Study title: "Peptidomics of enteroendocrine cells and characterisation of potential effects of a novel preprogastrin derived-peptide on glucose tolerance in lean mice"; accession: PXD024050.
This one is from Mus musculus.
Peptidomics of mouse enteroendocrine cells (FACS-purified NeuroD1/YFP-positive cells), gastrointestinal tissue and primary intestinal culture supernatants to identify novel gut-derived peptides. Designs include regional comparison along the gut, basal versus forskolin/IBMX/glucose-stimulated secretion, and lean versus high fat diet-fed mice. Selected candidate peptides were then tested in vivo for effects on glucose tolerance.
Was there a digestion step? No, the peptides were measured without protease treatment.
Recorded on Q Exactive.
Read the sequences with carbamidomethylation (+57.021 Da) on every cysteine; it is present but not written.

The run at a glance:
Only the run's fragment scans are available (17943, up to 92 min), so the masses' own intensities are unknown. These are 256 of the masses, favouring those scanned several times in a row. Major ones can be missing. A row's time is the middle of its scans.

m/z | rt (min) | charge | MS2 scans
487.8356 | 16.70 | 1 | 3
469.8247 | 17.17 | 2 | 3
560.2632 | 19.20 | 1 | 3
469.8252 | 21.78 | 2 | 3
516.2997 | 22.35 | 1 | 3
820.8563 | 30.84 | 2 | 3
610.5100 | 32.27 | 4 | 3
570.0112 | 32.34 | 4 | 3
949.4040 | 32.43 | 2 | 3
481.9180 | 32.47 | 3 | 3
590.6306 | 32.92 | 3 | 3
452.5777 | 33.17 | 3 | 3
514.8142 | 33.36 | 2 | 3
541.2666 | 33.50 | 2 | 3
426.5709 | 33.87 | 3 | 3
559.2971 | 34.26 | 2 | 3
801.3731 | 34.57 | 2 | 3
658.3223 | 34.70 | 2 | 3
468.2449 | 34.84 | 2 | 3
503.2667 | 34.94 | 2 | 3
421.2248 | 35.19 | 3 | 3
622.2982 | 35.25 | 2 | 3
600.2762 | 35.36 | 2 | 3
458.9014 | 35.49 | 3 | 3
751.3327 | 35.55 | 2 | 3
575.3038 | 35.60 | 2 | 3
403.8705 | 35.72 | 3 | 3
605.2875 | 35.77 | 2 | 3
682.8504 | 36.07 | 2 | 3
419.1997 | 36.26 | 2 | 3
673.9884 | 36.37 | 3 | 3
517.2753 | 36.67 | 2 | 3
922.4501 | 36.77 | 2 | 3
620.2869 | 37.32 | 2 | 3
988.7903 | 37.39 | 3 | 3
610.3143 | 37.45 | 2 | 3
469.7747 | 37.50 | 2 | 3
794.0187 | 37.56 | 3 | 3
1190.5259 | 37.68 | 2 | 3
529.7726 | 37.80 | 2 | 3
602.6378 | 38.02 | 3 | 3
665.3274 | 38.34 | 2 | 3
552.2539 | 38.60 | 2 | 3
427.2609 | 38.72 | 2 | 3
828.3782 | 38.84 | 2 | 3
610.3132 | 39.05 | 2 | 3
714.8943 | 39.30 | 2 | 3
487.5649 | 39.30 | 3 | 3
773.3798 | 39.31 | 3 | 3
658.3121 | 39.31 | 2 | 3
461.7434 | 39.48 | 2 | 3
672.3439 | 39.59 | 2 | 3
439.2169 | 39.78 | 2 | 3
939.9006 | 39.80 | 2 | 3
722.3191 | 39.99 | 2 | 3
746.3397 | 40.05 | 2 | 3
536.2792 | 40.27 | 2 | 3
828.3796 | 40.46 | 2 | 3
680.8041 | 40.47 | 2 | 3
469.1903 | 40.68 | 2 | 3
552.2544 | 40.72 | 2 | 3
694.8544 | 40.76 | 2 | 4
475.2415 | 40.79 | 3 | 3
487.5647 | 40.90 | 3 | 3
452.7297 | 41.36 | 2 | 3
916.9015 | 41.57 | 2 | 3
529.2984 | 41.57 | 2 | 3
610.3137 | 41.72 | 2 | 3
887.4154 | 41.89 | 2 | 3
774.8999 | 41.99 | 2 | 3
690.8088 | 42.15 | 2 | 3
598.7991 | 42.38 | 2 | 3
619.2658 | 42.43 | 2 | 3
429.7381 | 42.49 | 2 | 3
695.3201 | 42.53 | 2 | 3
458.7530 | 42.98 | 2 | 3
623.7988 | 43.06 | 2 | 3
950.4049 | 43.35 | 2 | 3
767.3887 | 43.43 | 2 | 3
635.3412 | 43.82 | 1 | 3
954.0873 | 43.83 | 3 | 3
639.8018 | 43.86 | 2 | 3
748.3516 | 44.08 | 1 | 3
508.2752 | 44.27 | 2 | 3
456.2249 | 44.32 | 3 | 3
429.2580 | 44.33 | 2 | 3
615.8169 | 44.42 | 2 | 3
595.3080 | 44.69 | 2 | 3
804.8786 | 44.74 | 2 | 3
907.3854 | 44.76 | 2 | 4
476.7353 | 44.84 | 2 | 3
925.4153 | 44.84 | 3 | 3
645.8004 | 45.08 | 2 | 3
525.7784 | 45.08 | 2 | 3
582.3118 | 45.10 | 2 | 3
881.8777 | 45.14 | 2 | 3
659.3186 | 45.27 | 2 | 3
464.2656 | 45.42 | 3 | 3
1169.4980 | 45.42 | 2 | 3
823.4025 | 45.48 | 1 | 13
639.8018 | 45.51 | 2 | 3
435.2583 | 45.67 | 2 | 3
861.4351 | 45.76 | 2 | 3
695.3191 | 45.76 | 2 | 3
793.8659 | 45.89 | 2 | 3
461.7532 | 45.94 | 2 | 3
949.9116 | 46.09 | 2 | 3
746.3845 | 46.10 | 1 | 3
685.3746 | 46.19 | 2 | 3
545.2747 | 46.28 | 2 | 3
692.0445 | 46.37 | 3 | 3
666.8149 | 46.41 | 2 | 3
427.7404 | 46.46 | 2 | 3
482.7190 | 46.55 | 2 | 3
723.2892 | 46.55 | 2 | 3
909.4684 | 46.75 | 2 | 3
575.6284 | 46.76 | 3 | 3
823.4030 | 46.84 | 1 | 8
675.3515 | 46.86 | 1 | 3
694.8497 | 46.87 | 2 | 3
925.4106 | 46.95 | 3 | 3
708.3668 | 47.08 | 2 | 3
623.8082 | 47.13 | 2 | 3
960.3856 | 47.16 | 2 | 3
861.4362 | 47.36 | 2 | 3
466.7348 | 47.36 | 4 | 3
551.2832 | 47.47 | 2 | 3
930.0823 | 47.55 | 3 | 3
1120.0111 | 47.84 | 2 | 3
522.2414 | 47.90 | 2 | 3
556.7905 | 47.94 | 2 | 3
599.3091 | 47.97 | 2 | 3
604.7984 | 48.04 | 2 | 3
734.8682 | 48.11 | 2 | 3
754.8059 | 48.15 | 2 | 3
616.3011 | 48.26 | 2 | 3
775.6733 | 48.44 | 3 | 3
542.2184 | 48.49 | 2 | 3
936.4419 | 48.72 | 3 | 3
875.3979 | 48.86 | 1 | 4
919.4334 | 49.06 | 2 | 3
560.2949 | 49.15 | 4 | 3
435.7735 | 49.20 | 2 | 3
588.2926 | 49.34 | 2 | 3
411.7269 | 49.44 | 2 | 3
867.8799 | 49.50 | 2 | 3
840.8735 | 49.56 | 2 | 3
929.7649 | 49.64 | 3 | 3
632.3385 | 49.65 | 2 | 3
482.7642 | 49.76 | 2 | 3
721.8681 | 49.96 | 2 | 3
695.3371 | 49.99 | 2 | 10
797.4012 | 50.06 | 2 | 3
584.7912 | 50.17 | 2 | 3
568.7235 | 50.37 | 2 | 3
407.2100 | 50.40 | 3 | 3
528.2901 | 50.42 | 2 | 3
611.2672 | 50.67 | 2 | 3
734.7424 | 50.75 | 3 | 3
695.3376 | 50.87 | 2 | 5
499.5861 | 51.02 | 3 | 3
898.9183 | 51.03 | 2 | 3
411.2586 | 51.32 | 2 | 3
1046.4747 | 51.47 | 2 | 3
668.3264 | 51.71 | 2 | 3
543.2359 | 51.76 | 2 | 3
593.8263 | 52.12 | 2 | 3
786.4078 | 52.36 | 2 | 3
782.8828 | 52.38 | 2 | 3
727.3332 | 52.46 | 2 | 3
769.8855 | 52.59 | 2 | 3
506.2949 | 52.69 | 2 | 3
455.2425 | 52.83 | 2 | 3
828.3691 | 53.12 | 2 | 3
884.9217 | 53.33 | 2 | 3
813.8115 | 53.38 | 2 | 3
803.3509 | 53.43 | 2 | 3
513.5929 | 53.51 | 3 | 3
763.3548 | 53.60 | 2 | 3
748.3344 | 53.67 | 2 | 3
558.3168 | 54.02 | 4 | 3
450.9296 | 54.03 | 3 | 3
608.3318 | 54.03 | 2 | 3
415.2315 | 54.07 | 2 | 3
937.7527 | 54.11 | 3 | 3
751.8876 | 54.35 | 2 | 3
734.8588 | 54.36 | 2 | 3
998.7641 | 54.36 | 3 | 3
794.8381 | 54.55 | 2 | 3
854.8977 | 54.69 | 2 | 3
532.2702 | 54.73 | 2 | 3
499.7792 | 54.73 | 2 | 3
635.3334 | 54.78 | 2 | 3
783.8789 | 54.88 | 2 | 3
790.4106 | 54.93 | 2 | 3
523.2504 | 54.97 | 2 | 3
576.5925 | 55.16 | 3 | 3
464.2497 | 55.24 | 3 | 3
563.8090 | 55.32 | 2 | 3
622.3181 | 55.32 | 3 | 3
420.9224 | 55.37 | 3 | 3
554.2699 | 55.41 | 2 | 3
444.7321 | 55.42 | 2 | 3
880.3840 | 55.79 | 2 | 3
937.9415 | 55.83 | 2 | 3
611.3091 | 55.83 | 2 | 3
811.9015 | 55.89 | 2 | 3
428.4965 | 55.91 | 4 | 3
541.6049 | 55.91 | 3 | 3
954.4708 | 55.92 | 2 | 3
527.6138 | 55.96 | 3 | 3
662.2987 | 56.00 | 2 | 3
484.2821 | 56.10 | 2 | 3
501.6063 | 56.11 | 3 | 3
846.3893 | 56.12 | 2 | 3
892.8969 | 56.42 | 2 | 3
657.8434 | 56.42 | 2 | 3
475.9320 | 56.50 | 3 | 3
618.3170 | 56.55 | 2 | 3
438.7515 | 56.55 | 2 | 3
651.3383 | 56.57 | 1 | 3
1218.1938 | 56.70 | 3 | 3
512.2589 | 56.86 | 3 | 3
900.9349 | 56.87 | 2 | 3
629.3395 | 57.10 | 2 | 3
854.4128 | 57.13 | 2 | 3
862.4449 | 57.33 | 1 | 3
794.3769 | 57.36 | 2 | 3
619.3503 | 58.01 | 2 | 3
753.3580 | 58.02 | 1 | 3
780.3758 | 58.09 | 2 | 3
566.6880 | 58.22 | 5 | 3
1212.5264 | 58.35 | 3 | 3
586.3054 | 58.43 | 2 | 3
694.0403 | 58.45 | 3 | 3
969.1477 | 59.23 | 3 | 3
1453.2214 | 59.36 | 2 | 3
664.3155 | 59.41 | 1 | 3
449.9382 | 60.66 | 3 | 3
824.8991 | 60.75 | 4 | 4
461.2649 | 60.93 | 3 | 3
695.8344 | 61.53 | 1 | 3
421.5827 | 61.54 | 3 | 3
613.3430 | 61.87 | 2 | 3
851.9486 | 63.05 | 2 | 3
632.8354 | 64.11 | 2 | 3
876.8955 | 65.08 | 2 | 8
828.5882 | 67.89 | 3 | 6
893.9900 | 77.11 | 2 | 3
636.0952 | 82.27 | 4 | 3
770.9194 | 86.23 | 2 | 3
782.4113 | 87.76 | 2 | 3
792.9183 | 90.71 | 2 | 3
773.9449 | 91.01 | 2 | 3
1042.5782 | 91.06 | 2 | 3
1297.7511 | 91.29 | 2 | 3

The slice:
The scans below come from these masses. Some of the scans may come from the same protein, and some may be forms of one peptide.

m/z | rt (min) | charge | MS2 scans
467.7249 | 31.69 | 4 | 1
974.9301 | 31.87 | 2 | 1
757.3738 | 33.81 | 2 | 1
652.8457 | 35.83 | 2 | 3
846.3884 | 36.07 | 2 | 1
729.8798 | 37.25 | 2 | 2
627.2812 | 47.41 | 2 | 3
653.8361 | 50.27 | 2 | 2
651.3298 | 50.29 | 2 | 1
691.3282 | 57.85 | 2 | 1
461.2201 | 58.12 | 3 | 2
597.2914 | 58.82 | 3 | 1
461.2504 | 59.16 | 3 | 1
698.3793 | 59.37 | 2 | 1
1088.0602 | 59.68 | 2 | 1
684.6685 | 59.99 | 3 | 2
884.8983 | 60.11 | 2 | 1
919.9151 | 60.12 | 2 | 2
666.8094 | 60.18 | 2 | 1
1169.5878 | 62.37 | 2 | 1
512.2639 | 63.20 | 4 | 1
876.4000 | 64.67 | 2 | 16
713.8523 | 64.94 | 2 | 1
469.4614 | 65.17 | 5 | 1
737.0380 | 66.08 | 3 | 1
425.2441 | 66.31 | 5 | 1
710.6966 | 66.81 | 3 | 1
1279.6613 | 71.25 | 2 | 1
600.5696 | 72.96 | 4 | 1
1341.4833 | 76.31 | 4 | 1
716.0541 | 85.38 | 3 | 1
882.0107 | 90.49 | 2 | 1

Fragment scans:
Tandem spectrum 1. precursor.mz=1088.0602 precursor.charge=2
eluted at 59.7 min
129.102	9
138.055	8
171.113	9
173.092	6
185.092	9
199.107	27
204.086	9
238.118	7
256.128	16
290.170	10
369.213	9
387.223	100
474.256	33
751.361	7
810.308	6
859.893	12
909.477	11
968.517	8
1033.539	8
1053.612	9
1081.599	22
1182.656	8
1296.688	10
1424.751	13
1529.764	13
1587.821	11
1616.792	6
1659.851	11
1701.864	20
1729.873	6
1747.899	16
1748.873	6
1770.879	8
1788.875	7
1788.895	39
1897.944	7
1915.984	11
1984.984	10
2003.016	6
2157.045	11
First choice: TASPAPSTRVITNQYNSPTGL 0.99
From: PDZ and LIM domain protein 1 (Pdlim1, O70400)
Matched peaks:
- y2-H2O, 171.113
- b2, 173.092
- internal SP, 185.092
- internal PT, 199.107
- internal ASP-H2O, 238.118
- internal ASP, 256.128
- y3, 290.170
- y4-H2O, 369.213
- y4, 387.223
- y5, 474.256
- y7, 751.361
- b10, 968.517
- a11, 1053.612
- b11, 1081.599
- b12, 1182.656
- b13, 1296.688
- b14, 1424.751
- b15, 1587.821
- b16, 1701.864
- y16-H2O, 1729.873
- y16, 1747.899
- b17-H2O, 1770.879
- b17, 1788.895
- y18, 1915.984
- y19, 2003.016

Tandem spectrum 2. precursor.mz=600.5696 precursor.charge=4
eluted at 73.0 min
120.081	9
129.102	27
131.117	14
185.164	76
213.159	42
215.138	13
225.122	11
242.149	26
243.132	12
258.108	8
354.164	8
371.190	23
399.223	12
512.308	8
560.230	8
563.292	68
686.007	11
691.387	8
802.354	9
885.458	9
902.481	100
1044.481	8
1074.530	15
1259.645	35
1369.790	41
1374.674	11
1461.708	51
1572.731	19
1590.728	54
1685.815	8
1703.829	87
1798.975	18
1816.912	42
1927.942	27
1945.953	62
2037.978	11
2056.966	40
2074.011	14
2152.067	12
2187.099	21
First choice: LVLQEILESDGKGDPNKPSGFR 0.99
From: PDZ and LIM domain protein 1 (Pdlim1, O70400)
Matched peaks:
- imm. F, 120.081
- a2, 185.164
- b2, 213.159
- internal EI-CO, 215.138
- internal EI-H2O, 225.122
- internal LQ, 242.149
- internal EI, 243.132
- internal QE, 258.108
- internal LQE, 371.190
- y5, 563.292
- y6, 691.387
- y8-NH3, 885.458
- y8, 902.481
- y10, 1074.530
- y12, 1259.645
- y13, 1374.674
- y14, 1461.708
- y15-H2O, 1572.731
- y16-H2O, 1685.815
- y16, 1703.829
- y17, 1816.912
- y18-H2O, 1927.942
- y18, 1945.953
- y19, 2074.011
- y20, 2187.099

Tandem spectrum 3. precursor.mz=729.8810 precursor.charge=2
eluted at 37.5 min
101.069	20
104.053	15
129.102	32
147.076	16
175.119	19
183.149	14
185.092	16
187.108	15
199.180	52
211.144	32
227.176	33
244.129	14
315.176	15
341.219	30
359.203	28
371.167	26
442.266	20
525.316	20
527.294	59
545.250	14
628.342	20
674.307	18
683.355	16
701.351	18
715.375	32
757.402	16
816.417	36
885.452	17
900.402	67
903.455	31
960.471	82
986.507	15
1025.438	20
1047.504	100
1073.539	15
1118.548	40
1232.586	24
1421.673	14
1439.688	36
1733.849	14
First choice: LLNASGSTSTPAPSR 0.99
From: ATP-citrate synthase (Acly, Q91V92)
Matched peaks:
- y1, 175.119
- internal PS, 185.092
- a2, 199.180
- b2, 227.176
- b3, 341.219
- y3, 359.203
- y5, 527.294
- y6, 628.342
- y7, 715.375
- y8, 816.417
- y9-H2O, 885.452
- y9, 903.455
- y10, 960.471
- y11, 1047.504
- y12, 1118.548
- y13, 1232.586

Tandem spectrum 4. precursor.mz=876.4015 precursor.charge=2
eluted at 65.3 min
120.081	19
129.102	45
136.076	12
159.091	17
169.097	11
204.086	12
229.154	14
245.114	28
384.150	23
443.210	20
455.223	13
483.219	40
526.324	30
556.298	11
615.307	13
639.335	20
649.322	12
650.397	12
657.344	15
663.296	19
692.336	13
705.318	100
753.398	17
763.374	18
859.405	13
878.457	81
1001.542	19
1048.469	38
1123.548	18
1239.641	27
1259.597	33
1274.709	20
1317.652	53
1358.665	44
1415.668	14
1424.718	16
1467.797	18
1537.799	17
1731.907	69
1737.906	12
First choice: unknown

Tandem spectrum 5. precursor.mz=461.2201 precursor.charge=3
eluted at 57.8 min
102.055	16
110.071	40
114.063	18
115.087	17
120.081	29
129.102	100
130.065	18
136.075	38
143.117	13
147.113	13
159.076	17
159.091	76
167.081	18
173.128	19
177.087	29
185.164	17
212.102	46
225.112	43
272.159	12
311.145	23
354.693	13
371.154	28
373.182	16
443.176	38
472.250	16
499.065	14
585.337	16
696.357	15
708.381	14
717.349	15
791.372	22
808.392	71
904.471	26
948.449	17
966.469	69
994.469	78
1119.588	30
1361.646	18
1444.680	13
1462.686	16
First choice: KGVHAEEGWPNSA 0.90
From: Carbonyl reductase [NADPH] 1 (Cbr1, P48758)
Matched peaks:
- imm. E, 102.055
- imm. H, 110.071
- y2-H2O, 159.076
- imm. W, 159.091
- y2, 177.087
- y4-NH3, 371.154
- b8-NH3, 791.372
- b8, 808.392
- b9, 994.469

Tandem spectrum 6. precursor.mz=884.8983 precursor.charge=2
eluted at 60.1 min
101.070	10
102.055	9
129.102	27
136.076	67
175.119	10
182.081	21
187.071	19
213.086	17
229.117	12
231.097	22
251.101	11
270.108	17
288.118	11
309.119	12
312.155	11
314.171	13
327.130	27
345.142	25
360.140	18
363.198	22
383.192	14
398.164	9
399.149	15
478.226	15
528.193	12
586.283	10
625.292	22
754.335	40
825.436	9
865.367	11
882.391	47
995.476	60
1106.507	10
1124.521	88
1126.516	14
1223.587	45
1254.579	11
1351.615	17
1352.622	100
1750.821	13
First choice: GETEEVELQEFDSTR 0.99
From: DnaJ homolog subfamily A member 2 (Dnaja2, Q9QYJ0)
Matched peaks:
- imm. Q, 101.070
- imm. E, 102.055
- y1, 175.119
- b2, 187.071
- internal ET-H2O, 213.086
- internal EV, 229.117
- internal ET, 231.097
- b3-H2O, 270.108
- b3, 288.118
- internal ETE, 360.140
- y3, 363.198
- b4-H2O, 399.149
- y4, 478.226
- b5-H2O, 528.193
- y5, 625.292
- y6, 754.335
- y7-NH3, 865.367
- y7, 882.391
- y8, 995.476
- y9-H2O, 1106.507
- y9, 1124.521
- y10, 1223.587
- y11, 1352.622

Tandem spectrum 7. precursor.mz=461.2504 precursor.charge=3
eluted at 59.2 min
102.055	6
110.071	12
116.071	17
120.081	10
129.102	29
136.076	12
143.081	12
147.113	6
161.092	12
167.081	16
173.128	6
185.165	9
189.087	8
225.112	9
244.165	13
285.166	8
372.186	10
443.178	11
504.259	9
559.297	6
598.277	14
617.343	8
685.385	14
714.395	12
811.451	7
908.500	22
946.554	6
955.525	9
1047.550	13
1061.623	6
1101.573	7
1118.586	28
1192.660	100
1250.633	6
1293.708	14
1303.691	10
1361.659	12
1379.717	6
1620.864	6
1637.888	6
First choice: KGEGPEVDVNLPK 0.90
From: AHNAK nucleoprotein (Ahnak, E9Q616)
Matched peaks:
- imm. E, 102.055
- y1-H2O, 129.102
- y1, 147.113
- y2, 244.165
- b4, 372.186
- b6, 598.277
- y6, 685.385

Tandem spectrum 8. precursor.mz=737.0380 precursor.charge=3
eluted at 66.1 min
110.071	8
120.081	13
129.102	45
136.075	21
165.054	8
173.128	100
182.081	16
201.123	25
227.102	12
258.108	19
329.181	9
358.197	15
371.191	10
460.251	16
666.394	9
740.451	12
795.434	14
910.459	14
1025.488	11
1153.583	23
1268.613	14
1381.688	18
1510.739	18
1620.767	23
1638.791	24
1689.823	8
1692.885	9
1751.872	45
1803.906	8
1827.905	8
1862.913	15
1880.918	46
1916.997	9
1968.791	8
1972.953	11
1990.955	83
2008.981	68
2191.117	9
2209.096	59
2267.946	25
First choice: SIQEIQELDKDDESLRKY 0.99
From: Rho GDP-dissociation inhibitor 1 (Arhgdia, Q99PT1)
Matched peaks:
- imm. Y, 136.075
- a2, 173.128
- y1, 182.081
- b2, 201.123
- internal QE, 258.108
- b3, 329.181
- internal IQE, 371.191
- y5, 666.394
- y6, 795.434
- y7, 910.459
- y8, 1025.488
- y9, 1153.583
- y10, 1268.613
- y11, 1381.688
- y12, 1510.739
- y13-H2O, 1620.767
- y13, 1638.791
- y14, 1751.872
- y15-H2O, 1862.913
- y15, 1880.918
- y16-H2O, 1990.955
- y16, 2008.981
- precursor, 2209.096

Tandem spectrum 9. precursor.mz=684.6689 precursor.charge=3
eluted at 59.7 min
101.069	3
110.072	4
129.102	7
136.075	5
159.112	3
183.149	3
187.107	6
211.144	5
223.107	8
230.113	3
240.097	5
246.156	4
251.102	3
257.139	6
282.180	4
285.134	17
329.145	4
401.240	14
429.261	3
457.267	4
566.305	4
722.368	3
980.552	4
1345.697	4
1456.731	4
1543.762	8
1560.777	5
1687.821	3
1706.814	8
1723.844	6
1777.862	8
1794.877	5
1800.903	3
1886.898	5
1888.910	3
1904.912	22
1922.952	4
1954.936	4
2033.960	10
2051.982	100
First choice: QEALAEAGLTSKDIDCIAF 0.60
From: tRNA N6-adenosine threonylcarbamoyltransferase (Osgep, Q8BWU5), if the peptide is right
Matched peaks:
- a1, 101.069
- a2, 230.113
- b2-H2O, 240.097
- b3, 329.145
- y16-NH3, 1706.814
- y16, 1723.844
- y17-NH3, 1777.862
- y17, 1794.877
- b18, 1886.898
- precursor, 2051.982

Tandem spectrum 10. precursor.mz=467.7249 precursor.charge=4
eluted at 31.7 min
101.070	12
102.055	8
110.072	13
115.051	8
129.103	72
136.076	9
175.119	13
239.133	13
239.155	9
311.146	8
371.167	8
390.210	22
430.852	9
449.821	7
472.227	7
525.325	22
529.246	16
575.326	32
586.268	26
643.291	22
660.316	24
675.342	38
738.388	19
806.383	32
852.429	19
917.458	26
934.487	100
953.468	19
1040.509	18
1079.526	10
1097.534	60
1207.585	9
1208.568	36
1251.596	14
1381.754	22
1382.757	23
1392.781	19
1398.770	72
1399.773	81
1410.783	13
First choice: GNRGSGGGQGSTNYGKSQR 0.99
From: Heterogeneous nuclear ribonucleoprotein A/B (Hnrnpab, Q99020)
Matched peaks:
- imm. Q, 101.070
- imm. Y, 136.076
- y1, 175.119
- b3-NH3, 311.146
- y3, 390.210
- b5, 472.227
- b6, 529.246
- y5, 575.326
- b7, 586.268
- b8, 643.291
- y6, 738.388
- y7, 852.429
- y8, 953.468
- y9, 1040.509
- y10-H2O, 1079.526
- y10, 1097.534
- y11-H2O, 1207.585
- y11-NH3, 1208.568

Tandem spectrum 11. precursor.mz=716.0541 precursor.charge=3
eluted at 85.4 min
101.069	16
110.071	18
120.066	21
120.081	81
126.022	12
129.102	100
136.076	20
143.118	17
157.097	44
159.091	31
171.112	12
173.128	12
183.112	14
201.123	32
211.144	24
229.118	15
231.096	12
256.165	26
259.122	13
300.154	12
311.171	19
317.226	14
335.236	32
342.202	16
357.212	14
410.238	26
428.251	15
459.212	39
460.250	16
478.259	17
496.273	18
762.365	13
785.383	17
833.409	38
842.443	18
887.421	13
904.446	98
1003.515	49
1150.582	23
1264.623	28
First choice: GVVTAIDLLNFVAAREQTQT 0.99
From: Cystathionine beta-synthase (Cbs, Q91WT9)
Matched peaks:
- imm. Q, 101.069
- y1, 120.066
- imm. F, 120.081
- a2, 129.102
- internal VA-CO, 143.118
- b2, 157.097
- internal VA, 171.112
- internal VT-CO, 173.128
- internal VT-H2O, 183.112
- internal VT, 201.123
- internal ID, 229.118
- y2-NH3, 231.096
- b3, 256.165
- internal AID, 300.154
- internal IDL, 342.202
- b4, 357.212
- b5-H2O, 410.238
- b5, 428.251
- y6, 762.365
- y7, 833.409
- y8-NH3, 887.421
- y8, 904.446
- y9, 1003.515
- y10, 1150.582
- y11, 1264.623

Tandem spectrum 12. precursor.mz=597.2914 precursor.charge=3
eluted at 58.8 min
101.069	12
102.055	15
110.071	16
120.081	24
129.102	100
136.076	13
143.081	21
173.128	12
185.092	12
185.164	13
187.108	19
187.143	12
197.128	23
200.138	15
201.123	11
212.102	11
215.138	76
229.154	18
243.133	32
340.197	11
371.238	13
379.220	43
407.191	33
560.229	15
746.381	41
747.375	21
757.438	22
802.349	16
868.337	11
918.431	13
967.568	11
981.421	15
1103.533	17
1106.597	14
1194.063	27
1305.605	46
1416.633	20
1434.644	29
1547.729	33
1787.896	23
First choice: EILESDGKGDPNKPSGF 0.90
From: PDZ and LIM domain protein 1 (Pdlim1, O70400)
Matched peaks:
- a1, 102.055
- imm. F, 120.081
- internal PS, 185.092
- internal PN, 212.102
- a2, 215.138
- b2, 243.133
- internal PNK, 340.197
- y4, 407.191
- y7, 746.381
- y9, 918.431
- y13, 1305.605
- y14-H2O, 1416.633
- y14, 1434.644
- y15, 1547.729

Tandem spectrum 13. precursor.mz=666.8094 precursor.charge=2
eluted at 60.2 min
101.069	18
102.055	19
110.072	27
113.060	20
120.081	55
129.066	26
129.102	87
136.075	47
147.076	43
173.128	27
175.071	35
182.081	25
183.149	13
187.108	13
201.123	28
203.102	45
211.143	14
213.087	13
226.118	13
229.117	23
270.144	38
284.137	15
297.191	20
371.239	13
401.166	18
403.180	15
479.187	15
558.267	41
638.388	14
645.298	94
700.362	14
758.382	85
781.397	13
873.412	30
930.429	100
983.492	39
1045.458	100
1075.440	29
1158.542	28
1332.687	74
First choice: SSLDGDLSGRYY 0.99
From: Creatine kinase B-type (Ckb, Q04447)
Matched peaks:
- imm. Y, 136.075
- a2, 147.076
- internal SL-CO, 173.128
- b2, 175.071
- y1, 182.081
- internal SL, 201.123
- internal LD, 229.117
- b3-H2O, 270.144
- internal LDGD, 401.166
- b4, 403.180
- y4, 558.267
- y5, 645.298
- y6, 758.382
- y7, 873.412
- y8, 930.429
- y9, 1045.458
- y10, 1158.542

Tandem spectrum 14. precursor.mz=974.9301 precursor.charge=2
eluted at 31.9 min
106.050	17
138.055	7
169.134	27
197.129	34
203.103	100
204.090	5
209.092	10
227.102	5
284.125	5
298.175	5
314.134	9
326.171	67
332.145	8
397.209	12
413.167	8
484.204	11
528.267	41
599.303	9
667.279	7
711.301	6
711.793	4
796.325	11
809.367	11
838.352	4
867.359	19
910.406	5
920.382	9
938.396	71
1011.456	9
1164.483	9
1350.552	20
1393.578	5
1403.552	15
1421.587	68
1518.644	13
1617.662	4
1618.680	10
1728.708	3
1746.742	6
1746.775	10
First choice: GATENGHEAAPEGEAPVEPS 0.99
From: Heterogeneous nuclear ribonucleoprotein A/B (Hnrnpab, Q99020)
Matched peaks:
- y1, 106.050
- internal PV-CO, 169.134
- internal PV, 197.129
- y2, 203.103
- internal PE-H2O, 209.092
- internal PE, 227.102
- internal PEG, 284.125
- y3-H2O, 314.134
- internal PVE, 326.171
- y3, 332.145
- internal EAPV, 397.209
- internal PEGE, 413.167
- internal PEGEA, 484.204
- y5, 528.267
- y6, 599.303
- b7, 667.279
- b15^2+, 711.301
- b8, 796.325
- b17^2+, 809.367
- b9, 867.359
- a10, 910.406
- b10-H2O, 920.382
- b10, 938.396
- y10, 1011.456
- b12, 1164.483
- b14, 1350.552
- b15, 1421.587
- b16, 1518.644
- b18, 1746.742

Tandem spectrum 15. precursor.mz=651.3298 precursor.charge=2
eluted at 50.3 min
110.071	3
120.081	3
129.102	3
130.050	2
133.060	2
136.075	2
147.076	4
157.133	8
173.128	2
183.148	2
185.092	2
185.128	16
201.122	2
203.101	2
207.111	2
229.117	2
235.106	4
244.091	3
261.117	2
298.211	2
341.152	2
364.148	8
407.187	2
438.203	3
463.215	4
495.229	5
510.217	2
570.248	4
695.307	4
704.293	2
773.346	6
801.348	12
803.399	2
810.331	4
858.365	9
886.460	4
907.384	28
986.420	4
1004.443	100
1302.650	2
First choice: ALLPPDAEGPHGQ 0.99
From: Carbonyl reductase [NADPH] 1 (Cbr1, P48758)
Matched peaks:
- imm. H, 110.071
- y1-NH3, 130.050
- y1, 147.076
- a2, 157.133
- b2, 185.128
- b3, 298.211
- y3, 341.152
- y4, 438.203
- y5, 495.229
- internal PPDAE, 510.217
- y7, 695.307
- y8, 810.331
- y9, 907.384
- y10-H2O, 986.420
- y10, 1004.443

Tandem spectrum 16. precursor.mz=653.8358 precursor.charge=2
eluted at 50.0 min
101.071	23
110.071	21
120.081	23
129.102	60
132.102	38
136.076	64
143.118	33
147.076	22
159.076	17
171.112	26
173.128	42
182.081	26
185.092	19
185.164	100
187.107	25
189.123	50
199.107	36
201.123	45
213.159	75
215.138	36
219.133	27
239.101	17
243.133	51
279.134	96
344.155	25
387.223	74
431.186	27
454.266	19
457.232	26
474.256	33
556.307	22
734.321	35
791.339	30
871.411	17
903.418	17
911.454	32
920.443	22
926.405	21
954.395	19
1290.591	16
Compared with scan 1, this peptide measures about 868.45 Da lighter. The peaks in common include that scan's y4 and y5. Moved by the same mass: that scan's b14 to 556.307 (b5 here), b17 to 920.443 (b8 here).
First choice: VITNQYNSPTGL 0.99
From: PDZ and LIM domain protein 1 (Pdlim1, O70400)
Matched peaks:
- imm. Q, 101.071
- y1, 132.102
- imm. Y, 136.076
- y2-H2O, 171.112
- a2, 185.164
- y2, 189.123
- b2, 213.159
- internal TNQ, 344.155
- y4, 387.223
- y5, 474.256
- b5, 556.307
- b8-NH3, 903.418
- b8, 920.443

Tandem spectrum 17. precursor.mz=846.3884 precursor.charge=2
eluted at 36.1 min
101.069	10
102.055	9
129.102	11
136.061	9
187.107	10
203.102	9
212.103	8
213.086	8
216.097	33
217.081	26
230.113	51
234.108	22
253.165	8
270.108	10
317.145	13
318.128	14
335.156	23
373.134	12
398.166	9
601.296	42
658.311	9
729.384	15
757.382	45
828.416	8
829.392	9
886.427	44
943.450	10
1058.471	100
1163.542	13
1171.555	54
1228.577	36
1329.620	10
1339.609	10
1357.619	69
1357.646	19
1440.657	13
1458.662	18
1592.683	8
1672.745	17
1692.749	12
First choice: LRSEDGVEGDLGETQS 0.99
From: AHNAK nucleoprotein (Ahnak, E9Q616)
Matched peaks:
- imm. E, 102.055
- internal TQ-H2O, 212.103
- y2-H2O, 216.097
- y2-NH3, 217.081
- internal TQ, 230.113
- y2, 234.108
- b2-NH3, 253.165
- y3-H2O, 317.145
- y3-NH3, 318.128
- y3, 335.156
- b5, 601.296
- b6, 658.311
- a7, 729.384
- b7, 757.382
- b8, 886.427
- b9, 943.450
- b10, 1058.471
- b11, 1171.555
- b12, 1228.577
- a13, 1329.620
- b13-H2O, 1339.609
- b13, 1357.619
- b14-H2O, 1440.657
- b14, 1458.662

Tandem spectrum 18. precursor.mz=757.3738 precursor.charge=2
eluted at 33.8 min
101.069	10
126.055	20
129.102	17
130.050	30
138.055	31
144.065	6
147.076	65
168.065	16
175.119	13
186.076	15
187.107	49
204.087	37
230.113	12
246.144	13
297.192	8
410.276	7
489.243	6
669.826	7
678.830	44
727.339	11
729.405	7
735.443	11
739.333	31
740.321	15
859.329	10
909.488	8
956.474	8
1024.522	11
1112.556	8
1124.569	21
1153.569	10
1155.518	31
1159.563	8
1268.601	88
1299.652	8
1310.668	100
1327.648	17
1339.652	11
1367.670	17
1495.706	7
First choice: LPAKPEVSSDEDVQ 0.99
From: Trifunctional enzyme subunit alpha, mitochondrial (Hadha, Q8BMS1)
Matched peaks:
- imm. Q, 101.069
- y1-NH3, 130.050
- y1, 147.076
- y2, 246.144
- internal PAK, 297.192
- b4, 410.276
- b7, 735.443
- b10, 1024.522
- b11, 1153.569
- b12, 1268.601
- b13, 1367.670

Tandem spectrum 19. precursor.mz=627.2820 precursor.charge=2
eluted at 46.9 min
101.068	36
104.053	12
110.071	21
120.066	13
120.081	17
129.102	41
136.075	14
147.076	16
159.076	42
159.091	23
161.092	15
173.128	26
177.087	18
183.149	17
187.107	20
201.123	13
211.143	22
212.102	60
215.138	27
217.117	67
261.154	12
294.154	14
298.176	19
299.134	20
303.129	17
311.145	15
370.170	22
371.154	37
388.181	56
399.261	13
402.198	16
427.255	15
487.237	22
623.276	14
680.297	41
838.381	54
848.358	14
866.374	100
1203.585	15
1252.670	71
Compared with scan 5, the neutral mass is about 128.09 Da lighter. The peaks in common include scan 5's y2. Shifted by that mass: scan 5's b8 to 680.297 (b7 here), b9 to 866.374 (b8 here).
First choice: GVHAEEGWPNSA 0.90
From: Carbonyl reductase [NADPH] 1 (Cbr1, P48758)
Matched peaks:
- imm. H, 110.071
- a2, 129.102
- y2-H2O, 159.076
- imm. W, 159.091
- y2, 177.087
- internal PN, 212.102
- b3, 294.154
- internal PNS, 299.134
- y4-H2O, 370.170
- y4-NH3, 371.154
- y4, 388.181
- b6, 623.276
- b7, 680.297
- a8, 838.381
- b8-H2O, 848.358
- b8, 866.374

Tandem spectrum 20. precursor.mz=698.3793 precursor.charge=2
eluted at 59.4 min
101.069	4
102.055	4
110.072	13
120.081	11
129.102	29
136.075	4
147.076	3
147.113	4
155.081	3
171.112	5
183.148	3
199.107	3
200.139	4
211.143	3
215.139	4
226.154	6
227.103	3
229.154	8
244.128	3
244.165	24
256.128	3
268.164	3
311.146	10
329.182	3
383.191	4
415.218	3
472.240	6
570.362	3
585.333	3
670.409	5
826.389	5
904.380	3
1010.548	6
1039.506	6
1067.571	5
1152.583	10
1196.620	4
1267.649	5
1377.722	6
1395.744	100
First choice: KAEGPEVDVNLPK 0.99
From: AHNAK nucleoprotein (Ahnak, E9Q616)
Matched peaks:
- imm. E, 102.055
- y1-H2O, 129.102
- y1, 147.113
- b2, 200.139
- y2-H2O, 226.154
- y2, 244.165
- b3, 329.182
- internal GPEV, 383.191
- y5, 570.362
- b8, 826.389
- y9, 1010.548
- b10, 1039.506
- y10, 1067.571
- b11, 1152.583
- y11, 1196.620
- y12, 1267.649
- precursor, 1395.744

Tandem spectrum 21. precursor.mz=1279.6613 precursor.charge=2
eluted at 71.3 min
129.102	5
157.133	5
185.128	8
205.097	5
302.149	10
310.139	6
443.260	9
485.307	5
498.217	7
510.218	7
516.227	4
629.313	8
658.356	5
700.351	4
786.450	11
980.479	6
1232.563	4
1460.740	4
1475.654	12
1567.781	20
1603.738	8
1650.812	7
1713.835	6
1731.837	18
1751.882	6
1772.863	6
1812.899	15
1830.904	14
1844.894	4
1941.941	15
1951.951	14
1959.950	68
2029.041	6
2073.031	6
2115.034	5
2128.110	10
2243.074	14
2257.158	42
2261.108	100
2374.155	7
Relative to scan 15, the neutral mass is about 1256.66 Da heavier. Shared peaks include scan 15's b2. Moved by the same mass: that scan's y5 to 1751.882 (y15 here), y7 to 1951.951 (y17 here), y10 to 2261.108 (y20 here).
First choice: ALLPPDAEGPHGQFVQDKKVEPW 0.99
From: Carbonyl reductase [NADPH] 1 (Cbr1, P48758)
Matched peaks:
- a2, 157.133
- b2, 185.128
- y1, 205.097
- y2, 302.149
- internal PPD, 310.139
- internal KKVE, 485.307
- internal PPDAE, 510.218
- y5, 658.356
- y6, 786.450
- y12, 1460.740
- y15, 1751.882
- b17, 1772.863
- y17, 1951.951
- b19, 2029.041
- b20, 2128.110
- y20-H2O, 2243.074
- b21, 2257.158
- y20, 2261.108
- y21, 2374.155

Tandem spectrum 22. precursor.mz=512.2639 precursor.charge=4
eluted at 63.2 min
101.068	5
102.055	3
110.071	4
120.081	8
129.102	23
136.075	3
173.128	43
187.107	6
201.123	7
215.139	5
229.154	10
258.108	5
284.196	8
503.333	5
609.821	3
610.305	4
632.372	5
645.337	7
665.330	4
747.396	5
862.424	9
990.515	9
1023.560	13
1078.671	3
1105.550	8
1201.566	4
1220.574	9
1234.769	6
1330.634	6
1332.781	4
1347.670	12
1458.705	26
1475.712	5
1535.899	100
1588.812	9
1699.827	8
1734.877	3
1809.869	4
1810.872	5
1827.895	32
Compared with scan 8, this peptide measures about 163.07 Da lighter. Shared peaks include scan 8's b2. Shifted by that mass: scan 8's y5 to 503.333 (y4 here), y6 to 632.372 (y5 here), y7 to 747.396 (y6 here), y8 to 862.424 (y7 here), y9 to 990.515 (y8 here).
First choice: SIQEIQELDKDDESLRK 0.99
From: Rho GDP-dissociation inhibitor 1 (Arhgdia, Q99PT1)
Matched peaks:
- imm. E, 102.055
- y1-H2O, 129.102
- a2, 173.128
- b2, 201.123
- internal QE, 258.108
- y4, 503.333
- y10^2+, 609.821
- y5, 632.372
- y11-H2O^2+, 665.330
- y6, 747.396
- y7, 862.424
- y8, 990.515
- y9, 1105.550
- y11-NH3, 1330.634
- y11, 1347.670
- y12-NH3, 1458.705
- y12, 1475.712
- y13, 1588.812
- y14-H2O, 1699.827
- y15-H2O, 1827.895

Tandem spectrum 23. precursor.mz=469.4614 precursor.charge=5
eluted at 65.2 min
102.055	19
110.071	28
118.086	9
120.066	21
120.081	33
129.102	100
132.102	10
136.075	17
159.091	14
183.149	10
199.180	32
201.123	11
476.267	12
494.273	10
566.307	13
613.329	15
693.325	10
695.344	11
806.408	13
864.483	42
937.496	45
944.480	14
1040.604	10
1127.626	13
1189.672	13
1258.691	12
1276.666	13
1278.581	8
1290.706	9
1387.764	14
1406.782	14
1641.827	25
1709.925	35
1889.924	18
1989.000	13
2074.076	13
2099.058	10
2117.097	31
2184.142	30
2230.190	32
First choice: LIKVHLDKAQQNNVEHKVET 0.90
From: Small ribosomal subunit protein eS7 (Rps7, P62082)
Matched peaks:
- y1-H2O, 102.055
- imm. H, 110.071
- y1, 120.066
- a2, 199.180
- y4, 476.267
- y5, 613.329
- y16, 1889.924
- y17, 1989.000
- y18-H2O, 2099.058
- y18, 2117.097
- y19, 2230.190

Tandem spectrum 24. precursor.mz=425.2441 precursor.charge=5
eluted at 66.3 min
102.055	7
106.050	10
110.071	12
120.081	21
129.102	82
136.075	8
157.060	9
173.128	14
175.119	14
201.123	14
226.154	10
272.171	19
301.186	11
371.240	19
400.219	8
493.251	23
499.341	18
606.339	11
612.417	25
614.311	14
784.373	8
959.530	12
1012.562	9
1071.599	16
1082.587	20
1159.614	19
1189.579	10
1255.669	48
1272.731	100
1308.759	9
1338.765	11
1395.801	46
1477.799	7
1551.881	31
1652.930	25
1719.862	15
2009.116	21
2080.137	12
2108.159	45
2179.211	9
First choice: VKGDVDISGPKLEGDIKVPR 0.90
From: AHNAK nucleoprotein (Ahnak, E9Q616)
Matched peaks:
- imm. E, 102.055
- y1, 175.119
- y2, 272.171
- y3, 371.240
- b4, 400.219
- y5, 612.417
- b6, 614.311
- y12, 1308.759
- y13, 1395.801

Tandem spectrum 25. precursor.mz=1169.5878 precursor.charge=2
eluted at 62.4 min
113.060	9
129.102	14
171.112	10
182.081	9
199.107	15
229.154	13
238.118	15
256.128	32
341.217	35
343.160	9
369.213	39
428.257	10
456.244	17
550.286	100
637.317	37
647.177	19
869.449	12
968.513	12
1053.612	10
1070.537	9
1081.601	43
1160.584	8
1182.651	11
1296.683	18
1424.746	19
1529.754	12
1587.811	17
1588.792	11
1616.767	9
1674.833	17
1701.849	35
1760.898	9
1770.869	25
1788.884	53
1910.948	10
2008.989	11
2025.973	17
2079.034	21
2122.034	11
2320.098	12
Compared with scan 1, the neutral mass is about 163.06 Da heavier. Recurring here: scan 1's b10, b11, b12, b13, b14, b15, b16 and b17. Moved by the same mass: that scan's y4 to 550.286 (y5 here), y5 to 637.317 (y6 here), y16 to 1910.948 (y17 here), y18 to 2079.034 (y19 here).
First choice: TASPAPSTRVITNQYNSPTGLY 0.99
From: PDZ and LIM domain protein 1 (Pdlim1, O70400)
Matched peaks:
- internal GL, 171.112
- y1, 182.081
- internal PT, 199.107
- internal ASP-H2O, 238.118
- internal ASP, 256.128
- internal SPTG, 343.160
- internal PTGL, 369.213
- y5, 550.286
- y6, 637.317
- b9, 869.449
- b10, 968.513
- b21-NH3^2+, 1070.537
- b11, 1081.601
- precursor-H2O^2+, 1160.584
- b12, 1182.651
- b13, 1296.683
- b14, 1424.746
- b15, 1587.811
- b16, 1701.849
- a17, 1760.898
- b17-H2O, 1770.869
- b17, 1788.884
- y17, 1910.948
- y19, 2079.034

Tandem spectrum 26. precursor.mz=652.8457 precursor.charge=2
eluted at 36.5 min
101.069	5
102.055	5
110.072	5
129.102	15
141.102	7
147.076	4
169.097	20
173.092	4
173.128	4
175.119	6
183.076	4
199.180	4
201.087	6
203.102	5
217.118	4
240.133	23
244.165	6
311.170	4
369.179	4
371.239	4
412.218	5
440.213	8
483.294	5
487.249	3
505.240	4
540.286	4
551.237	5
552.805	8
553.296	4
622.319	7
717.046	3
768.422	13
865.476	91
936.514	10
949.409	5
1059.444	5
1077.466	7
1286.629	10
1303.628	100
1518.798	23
First choice: AEPAAPPSTPAAPK 0.90
From: Reticulon-4 (Rtn4, Q99P72)
Matched peaks:
- imm. E, 102.055
- y1-H2O, 129.102
- a2, 173.092
- b2-H2O, 183.076
- b2, 201.087
- internal PAA, 240.133
- y2, 244.165
- b4, 369.179
- a5, 412.218
- b5, 440.213
- y5, 483.294
- y12^2+, 552.805
- y8, 768.422
- y9, 865.476
- y10, 936.514

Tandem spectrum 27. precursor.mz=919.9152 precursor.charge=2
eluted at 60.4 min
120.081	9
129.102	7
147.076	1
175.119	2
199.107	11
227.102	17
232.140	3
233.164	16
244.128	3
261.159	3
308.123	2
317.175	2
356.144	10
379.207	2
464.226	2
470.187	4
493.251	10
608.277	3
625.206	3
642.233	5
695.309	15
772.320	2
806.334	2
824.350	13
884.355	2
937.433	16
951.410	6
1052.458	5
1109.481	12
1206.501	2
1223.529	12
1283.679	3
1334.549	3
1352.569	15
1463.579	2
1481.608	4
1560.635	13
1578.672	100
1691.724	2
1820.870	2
First choice: FIPEENGDLESDNFGR 0.99
From: Interleukin-18 (Il18, P70380)
Matched peaks:
- imm. F, 120.081
- y1, 175.119
- internal PE-CO, 199.107
- internal PE, 227.102
- y2, 232.140
- a2, 233.164
- b2, 261.159
- internal PEE, 356.144
- y3, 379.207
- internal PEEN, 470.187
- y4, 493.251
- y5, 608.277
- internal PEENGD, 642.233
- y6, 695.309
- y7-H2O, 806.334
- y7, 824.350
- y8, 937.433
- y9, 1052.458
- y10, 1109.481
- y11-NH3, 1206.501
- y11, 1223.529
- y12-H2O, 1334.549
- y12, 1352.569
- y13, 1481.608
- y14, 1578.672

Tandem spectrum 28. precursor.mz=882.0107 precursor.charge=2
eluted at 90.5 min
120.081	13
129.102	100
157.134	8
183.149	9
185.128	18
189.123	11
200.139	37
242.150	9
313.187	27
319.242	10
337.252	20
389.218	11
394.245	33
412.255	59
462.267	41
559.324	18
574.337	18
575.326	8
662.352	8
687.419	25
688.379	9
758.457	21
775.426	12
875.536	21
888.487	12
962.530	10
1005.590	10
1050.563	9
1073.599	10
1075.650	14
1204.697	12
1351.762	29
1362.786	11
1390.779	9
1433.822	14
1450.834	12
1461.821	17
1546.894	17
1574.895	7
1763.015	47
First choice: [Acetyl]-AAKVFESIGKFGLALAV 0.99
From: Prohibitin 1 (Phb1, P67778)
Matched peaks:
- imm. F, 120.081
- internal LA-CO, 157.134
- internal LA, 185.128
- y2, 189.123
- internal AK, 200.139
- internal GLA, 242.150
- b3, 313.187
- internal FGLA, 389.218
- b4-H2O, 394.245
- b4, 412.255
- b5, 559.324
- y9, 875.536
- b8, 888.487
- b10, 1073.599
- y11, 1075.650
- y12, 1204.697
- y13, 1351.762
- a13, 1362.786
- b13, 1390.779
- a14, 1433.822
- y14, 1450.834
- b14, 1461.821
- a15, 1546.894
- b15, 1574.895
- precursor, 1763.015

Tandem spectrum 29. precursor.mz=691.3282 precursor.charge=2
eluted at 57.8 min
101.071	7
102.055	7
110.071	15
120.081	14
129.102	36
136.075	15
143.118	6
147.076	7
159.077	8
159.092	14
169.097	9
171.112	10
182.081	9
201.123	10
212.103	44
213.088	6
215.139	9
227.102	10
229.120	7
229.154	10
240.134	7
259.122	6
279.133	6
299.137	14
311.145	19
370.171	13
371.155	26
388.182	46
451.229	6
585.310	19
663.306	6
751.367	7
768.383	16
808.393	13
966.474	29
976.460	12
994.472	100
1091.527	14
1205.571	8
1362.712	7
Relative to scan 19, this peptide measures about 128.09 Da heavier. Shared peaks include scan 19's y4. Shifted by that mass: that scan's b6 to 751.367 (b7 here), b7 to 808.393 (b8 here), b8 to 994.472 (b9 here).
First choice: KGVHAEEGWPNSA 0.90
From: Carbonyl reductase [NADPH] 1 (Cbr1, P48758)
Matched peaks:
- imm. E, 102.055
- imm. H, 110.071
- y2-H2O, 159.077
- imm. W, 159.092
- b2-NH3, 169.097
- internal PN, 212.103
- internal PNS, 299.137
- y4-H2O, 370.171
- y4-NH3, 371.155
- y4, 388.182
- b7, 751.367
- b8, 808.393
- a9, 966.474
- b9-H2O, 976.460
- b9, 994.472
- b10, 1091.527
- b11, 1205.571

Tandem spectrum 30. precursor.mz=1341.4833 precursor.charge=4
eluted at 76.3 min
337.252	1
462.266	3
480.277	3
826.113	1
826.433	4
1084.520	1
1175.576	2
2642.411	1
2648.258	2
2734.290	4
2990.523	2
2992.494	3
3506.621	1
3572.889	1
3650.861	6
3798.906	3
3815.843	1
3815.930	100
First choice: none found

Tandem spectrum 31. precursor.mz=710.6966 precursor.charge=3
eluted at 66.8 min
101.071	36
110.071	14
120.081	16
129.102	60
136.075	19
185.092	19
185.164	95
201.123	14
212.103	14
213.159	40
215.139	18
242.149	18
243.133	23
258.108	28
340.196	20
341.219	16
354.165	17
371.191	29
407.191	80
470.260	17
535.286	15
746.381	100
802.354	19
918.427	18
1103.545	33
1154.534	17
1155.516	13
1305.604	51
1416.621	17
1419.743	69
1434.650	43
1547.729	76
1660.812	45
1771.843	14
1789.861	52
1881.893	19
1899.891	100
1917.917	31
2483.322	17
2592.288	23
Compared with scan 2, the neutral mass is about 269.18 Da lighter. Shifted by that mass: scan 2's y16 to 1434.650 (y14 here), y17 to 1547.729 (y15 here), y20 to 1917.917 (y18 here).
First choice: VLQEILESDGKGDPNKPSGF 0.99
From: PDZ and LIM domain protein 1 (Pdlim1, O70400)
Matched peaks:
- imm. Q, 101.071
- imm. F, 120.081
- internal PS, 185.092
- a2, 185.164
- internal PN, 212.103
- b2, 213.159
- internal EI-CO, 215.139
- internal LQ, 242.149
- internal EI, 243.133
- internal QE, 258.108
- internal PNK, 340.196
- b3, 341.219
- internal LQE, 371.191
- y4, 407.191
- b4, 470.260
- y5, 535.286
- y7, 746.381
- y9, 918.427
- y11, 1103.545
- y13, 1305.604
- y14, 1434.650
- y15, 1547.729
- y16, 1660.812
- y17-H2O, 1771.843
- y17, 1789.861
- y18-H2O, 1899.891
- y18, 1917.917

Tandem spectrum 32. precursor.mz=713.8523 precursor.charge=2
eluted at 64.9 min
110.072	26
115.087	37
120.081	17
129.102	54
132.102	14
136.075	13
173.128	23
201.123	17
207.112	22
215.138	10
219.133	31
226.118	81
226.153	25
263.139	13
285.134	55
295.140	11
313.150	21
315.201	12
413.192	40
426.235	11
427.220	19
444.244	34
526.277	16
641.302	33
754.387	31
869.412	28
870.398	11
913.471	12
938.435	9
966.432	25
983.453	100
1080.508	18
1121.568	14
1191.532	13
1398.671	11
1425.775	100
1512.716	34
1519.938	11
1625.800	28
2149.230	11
First choice: FHQLDIDNPQSI 0.99
From: Carbonyl reductase [NADPH] 1 (Cbr1, P48758)
Matched peaks:
- imm. H, 110.072
- imm. F, 120.081
- y1, 132.102
- y2-H2O, 201.123
- y2, 219.133
- internal PQ, 226.118
- b2, 285.134
- internal PQS-H2O, 295.140
- internal PQS, 313.150
- b3, 413.192
- y4-H2O, 426.235
- y4-NH3, 427.220
- y4, 444.244
- b4, 526.277
- b5, 641.302
- b6, 754.387
- b7, 869.412
- b8-NH3, 966.432
- b8, 983.453
- b9, 1080.508
- b10-NH3, 1191.532

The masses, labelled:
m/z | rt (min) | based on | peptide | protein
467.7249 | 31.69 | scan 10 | GNRGSGGGQGSTNYGKSQR | Hnrnpab
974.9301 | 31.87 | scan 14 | GATENGHEAAPEGEAPVEPS | Hnrnpab
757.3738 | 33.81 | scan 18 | LPAKPEVSSDEDVQ | Hadha
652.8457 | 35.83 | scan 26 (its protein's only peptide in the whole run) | AEPAAPPSTPAAPK | Rtn4 (rests on one peptide)
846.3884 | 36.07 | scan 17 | LRSEDGVEGDLGETQS | Ahnak
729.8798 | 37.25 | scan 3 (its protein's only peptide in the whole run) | LLNASGSTSTPAPSR | Acly (rests on one peptide)
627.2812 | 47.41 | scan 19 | GVHAEEGWPNSA | Cbr1
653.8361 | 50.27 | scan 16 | VITNQYNSPTGL | Pdlim1
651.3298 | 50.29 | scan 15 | ALLPPDAEGPHGQ | Cbr1
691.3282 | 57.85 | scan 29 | KGVHAEEGWPNSA | Cbr1
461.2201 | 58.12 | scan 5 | KGVHAEEGWPNSA | Cbr1
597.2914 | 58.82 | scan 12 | EILESDGKGDPNKPSGF | Pdlim1
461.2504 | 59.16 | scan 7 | KGEGPEVDVNLPK | Ahnak
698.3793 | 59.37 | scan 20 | KAEGPEVDVNLPK | Ahnak
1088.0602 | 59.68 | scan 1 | TASPAPSTRVITNQYNSPTGL | Pdlim1
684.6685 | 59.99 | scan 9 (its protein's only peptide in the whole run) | QEALAEAGLTSKDIDCIAF (uncertain) | Osgep, if the peptide is right (rests on one peptide)
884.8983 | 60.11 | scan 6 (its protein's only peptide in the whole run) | GETEEVELQEFDSTR | Dnaja2 (rests on one peptide)
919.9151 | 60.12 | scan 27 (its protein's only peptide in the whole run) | FIPEENGDLESDNFGR | Il18 (rests on one peptide)
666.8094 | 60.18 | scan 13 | SSLDGDLSGRYY | Ckb
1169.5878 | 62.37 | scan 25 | TASPAPSTRVITNQYNSPTGLY | Pdlim1
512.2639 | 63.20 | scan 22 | SIQEIQELDKDDESLRK | Arhgdia
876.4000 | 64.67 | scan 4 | unknown | -
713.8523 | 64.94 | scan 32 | FHQLDIDNPQSI | Cbr1
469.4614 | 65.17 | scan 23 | LIKVHLDKAQQNNVEHKVET | Rps7
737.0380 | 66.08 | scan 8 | SIQEIQELDKDDESLRKY | Arhgdia
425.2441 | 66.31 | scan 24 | VKGDVDISGPKLEGDIKVPR | Ahnak
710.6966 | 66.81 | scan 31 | VLQEILESDGKGDPNKPSGF | Pdlim1
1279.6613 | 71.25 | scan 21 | ALLPPDAEGPHGQFVQDKKVEPW | Cbr1
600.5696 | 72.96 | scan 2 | LVLQEILESDGKGDPNKPSGFR | Pdlim1
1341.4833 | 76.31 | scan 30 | unknown | -
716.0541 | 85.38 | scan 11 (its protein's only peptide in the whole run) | GVVTAIDLLNFVAAREQTQT | Cbs (rests on one peptide)
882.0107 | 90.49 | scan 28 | [Acetyl]-AAKVFESIGKFGLALAV | Phb1

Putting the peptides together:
- Scans 1, 2, 12, 16, 25 and 31: 6 peptides of PDZ and LIM domain protein 1 (Pdlim1, O70400). These scans cover residues 128-149 and 215-236 of its 327 residues.
- Scans 5, 15, 19, 21, 29 and 32: 5 peptides of Carbonyl reductase [NADPH] 1 (Cbr1, P48758). These scans cover residues 59-70, 181-193 and 255-277 of its 277 residues.
- Scans 7, 17, 20 and 24: 4 peptides of AHNAK nucleoprotein (Ahnak, E9Q616). These scans cover residues 134-149, 762-774, 2892-2904 and 3035-3054 of its 5656 residues.
- Scans 8 and 22: 2 peptides of Rho GDP-dissociation inhibitor 1 (Arhgdia, Q99PT1). These scans cover residues 34-51 of its 204 residues.
- Scans 10 and 14: 2 peptides of Heterogeneous nuclear ribonucleoprotein A/B (Hnrnpab, Q99020). These scans cover residues 14-33 and 256-274 of its 285 residues.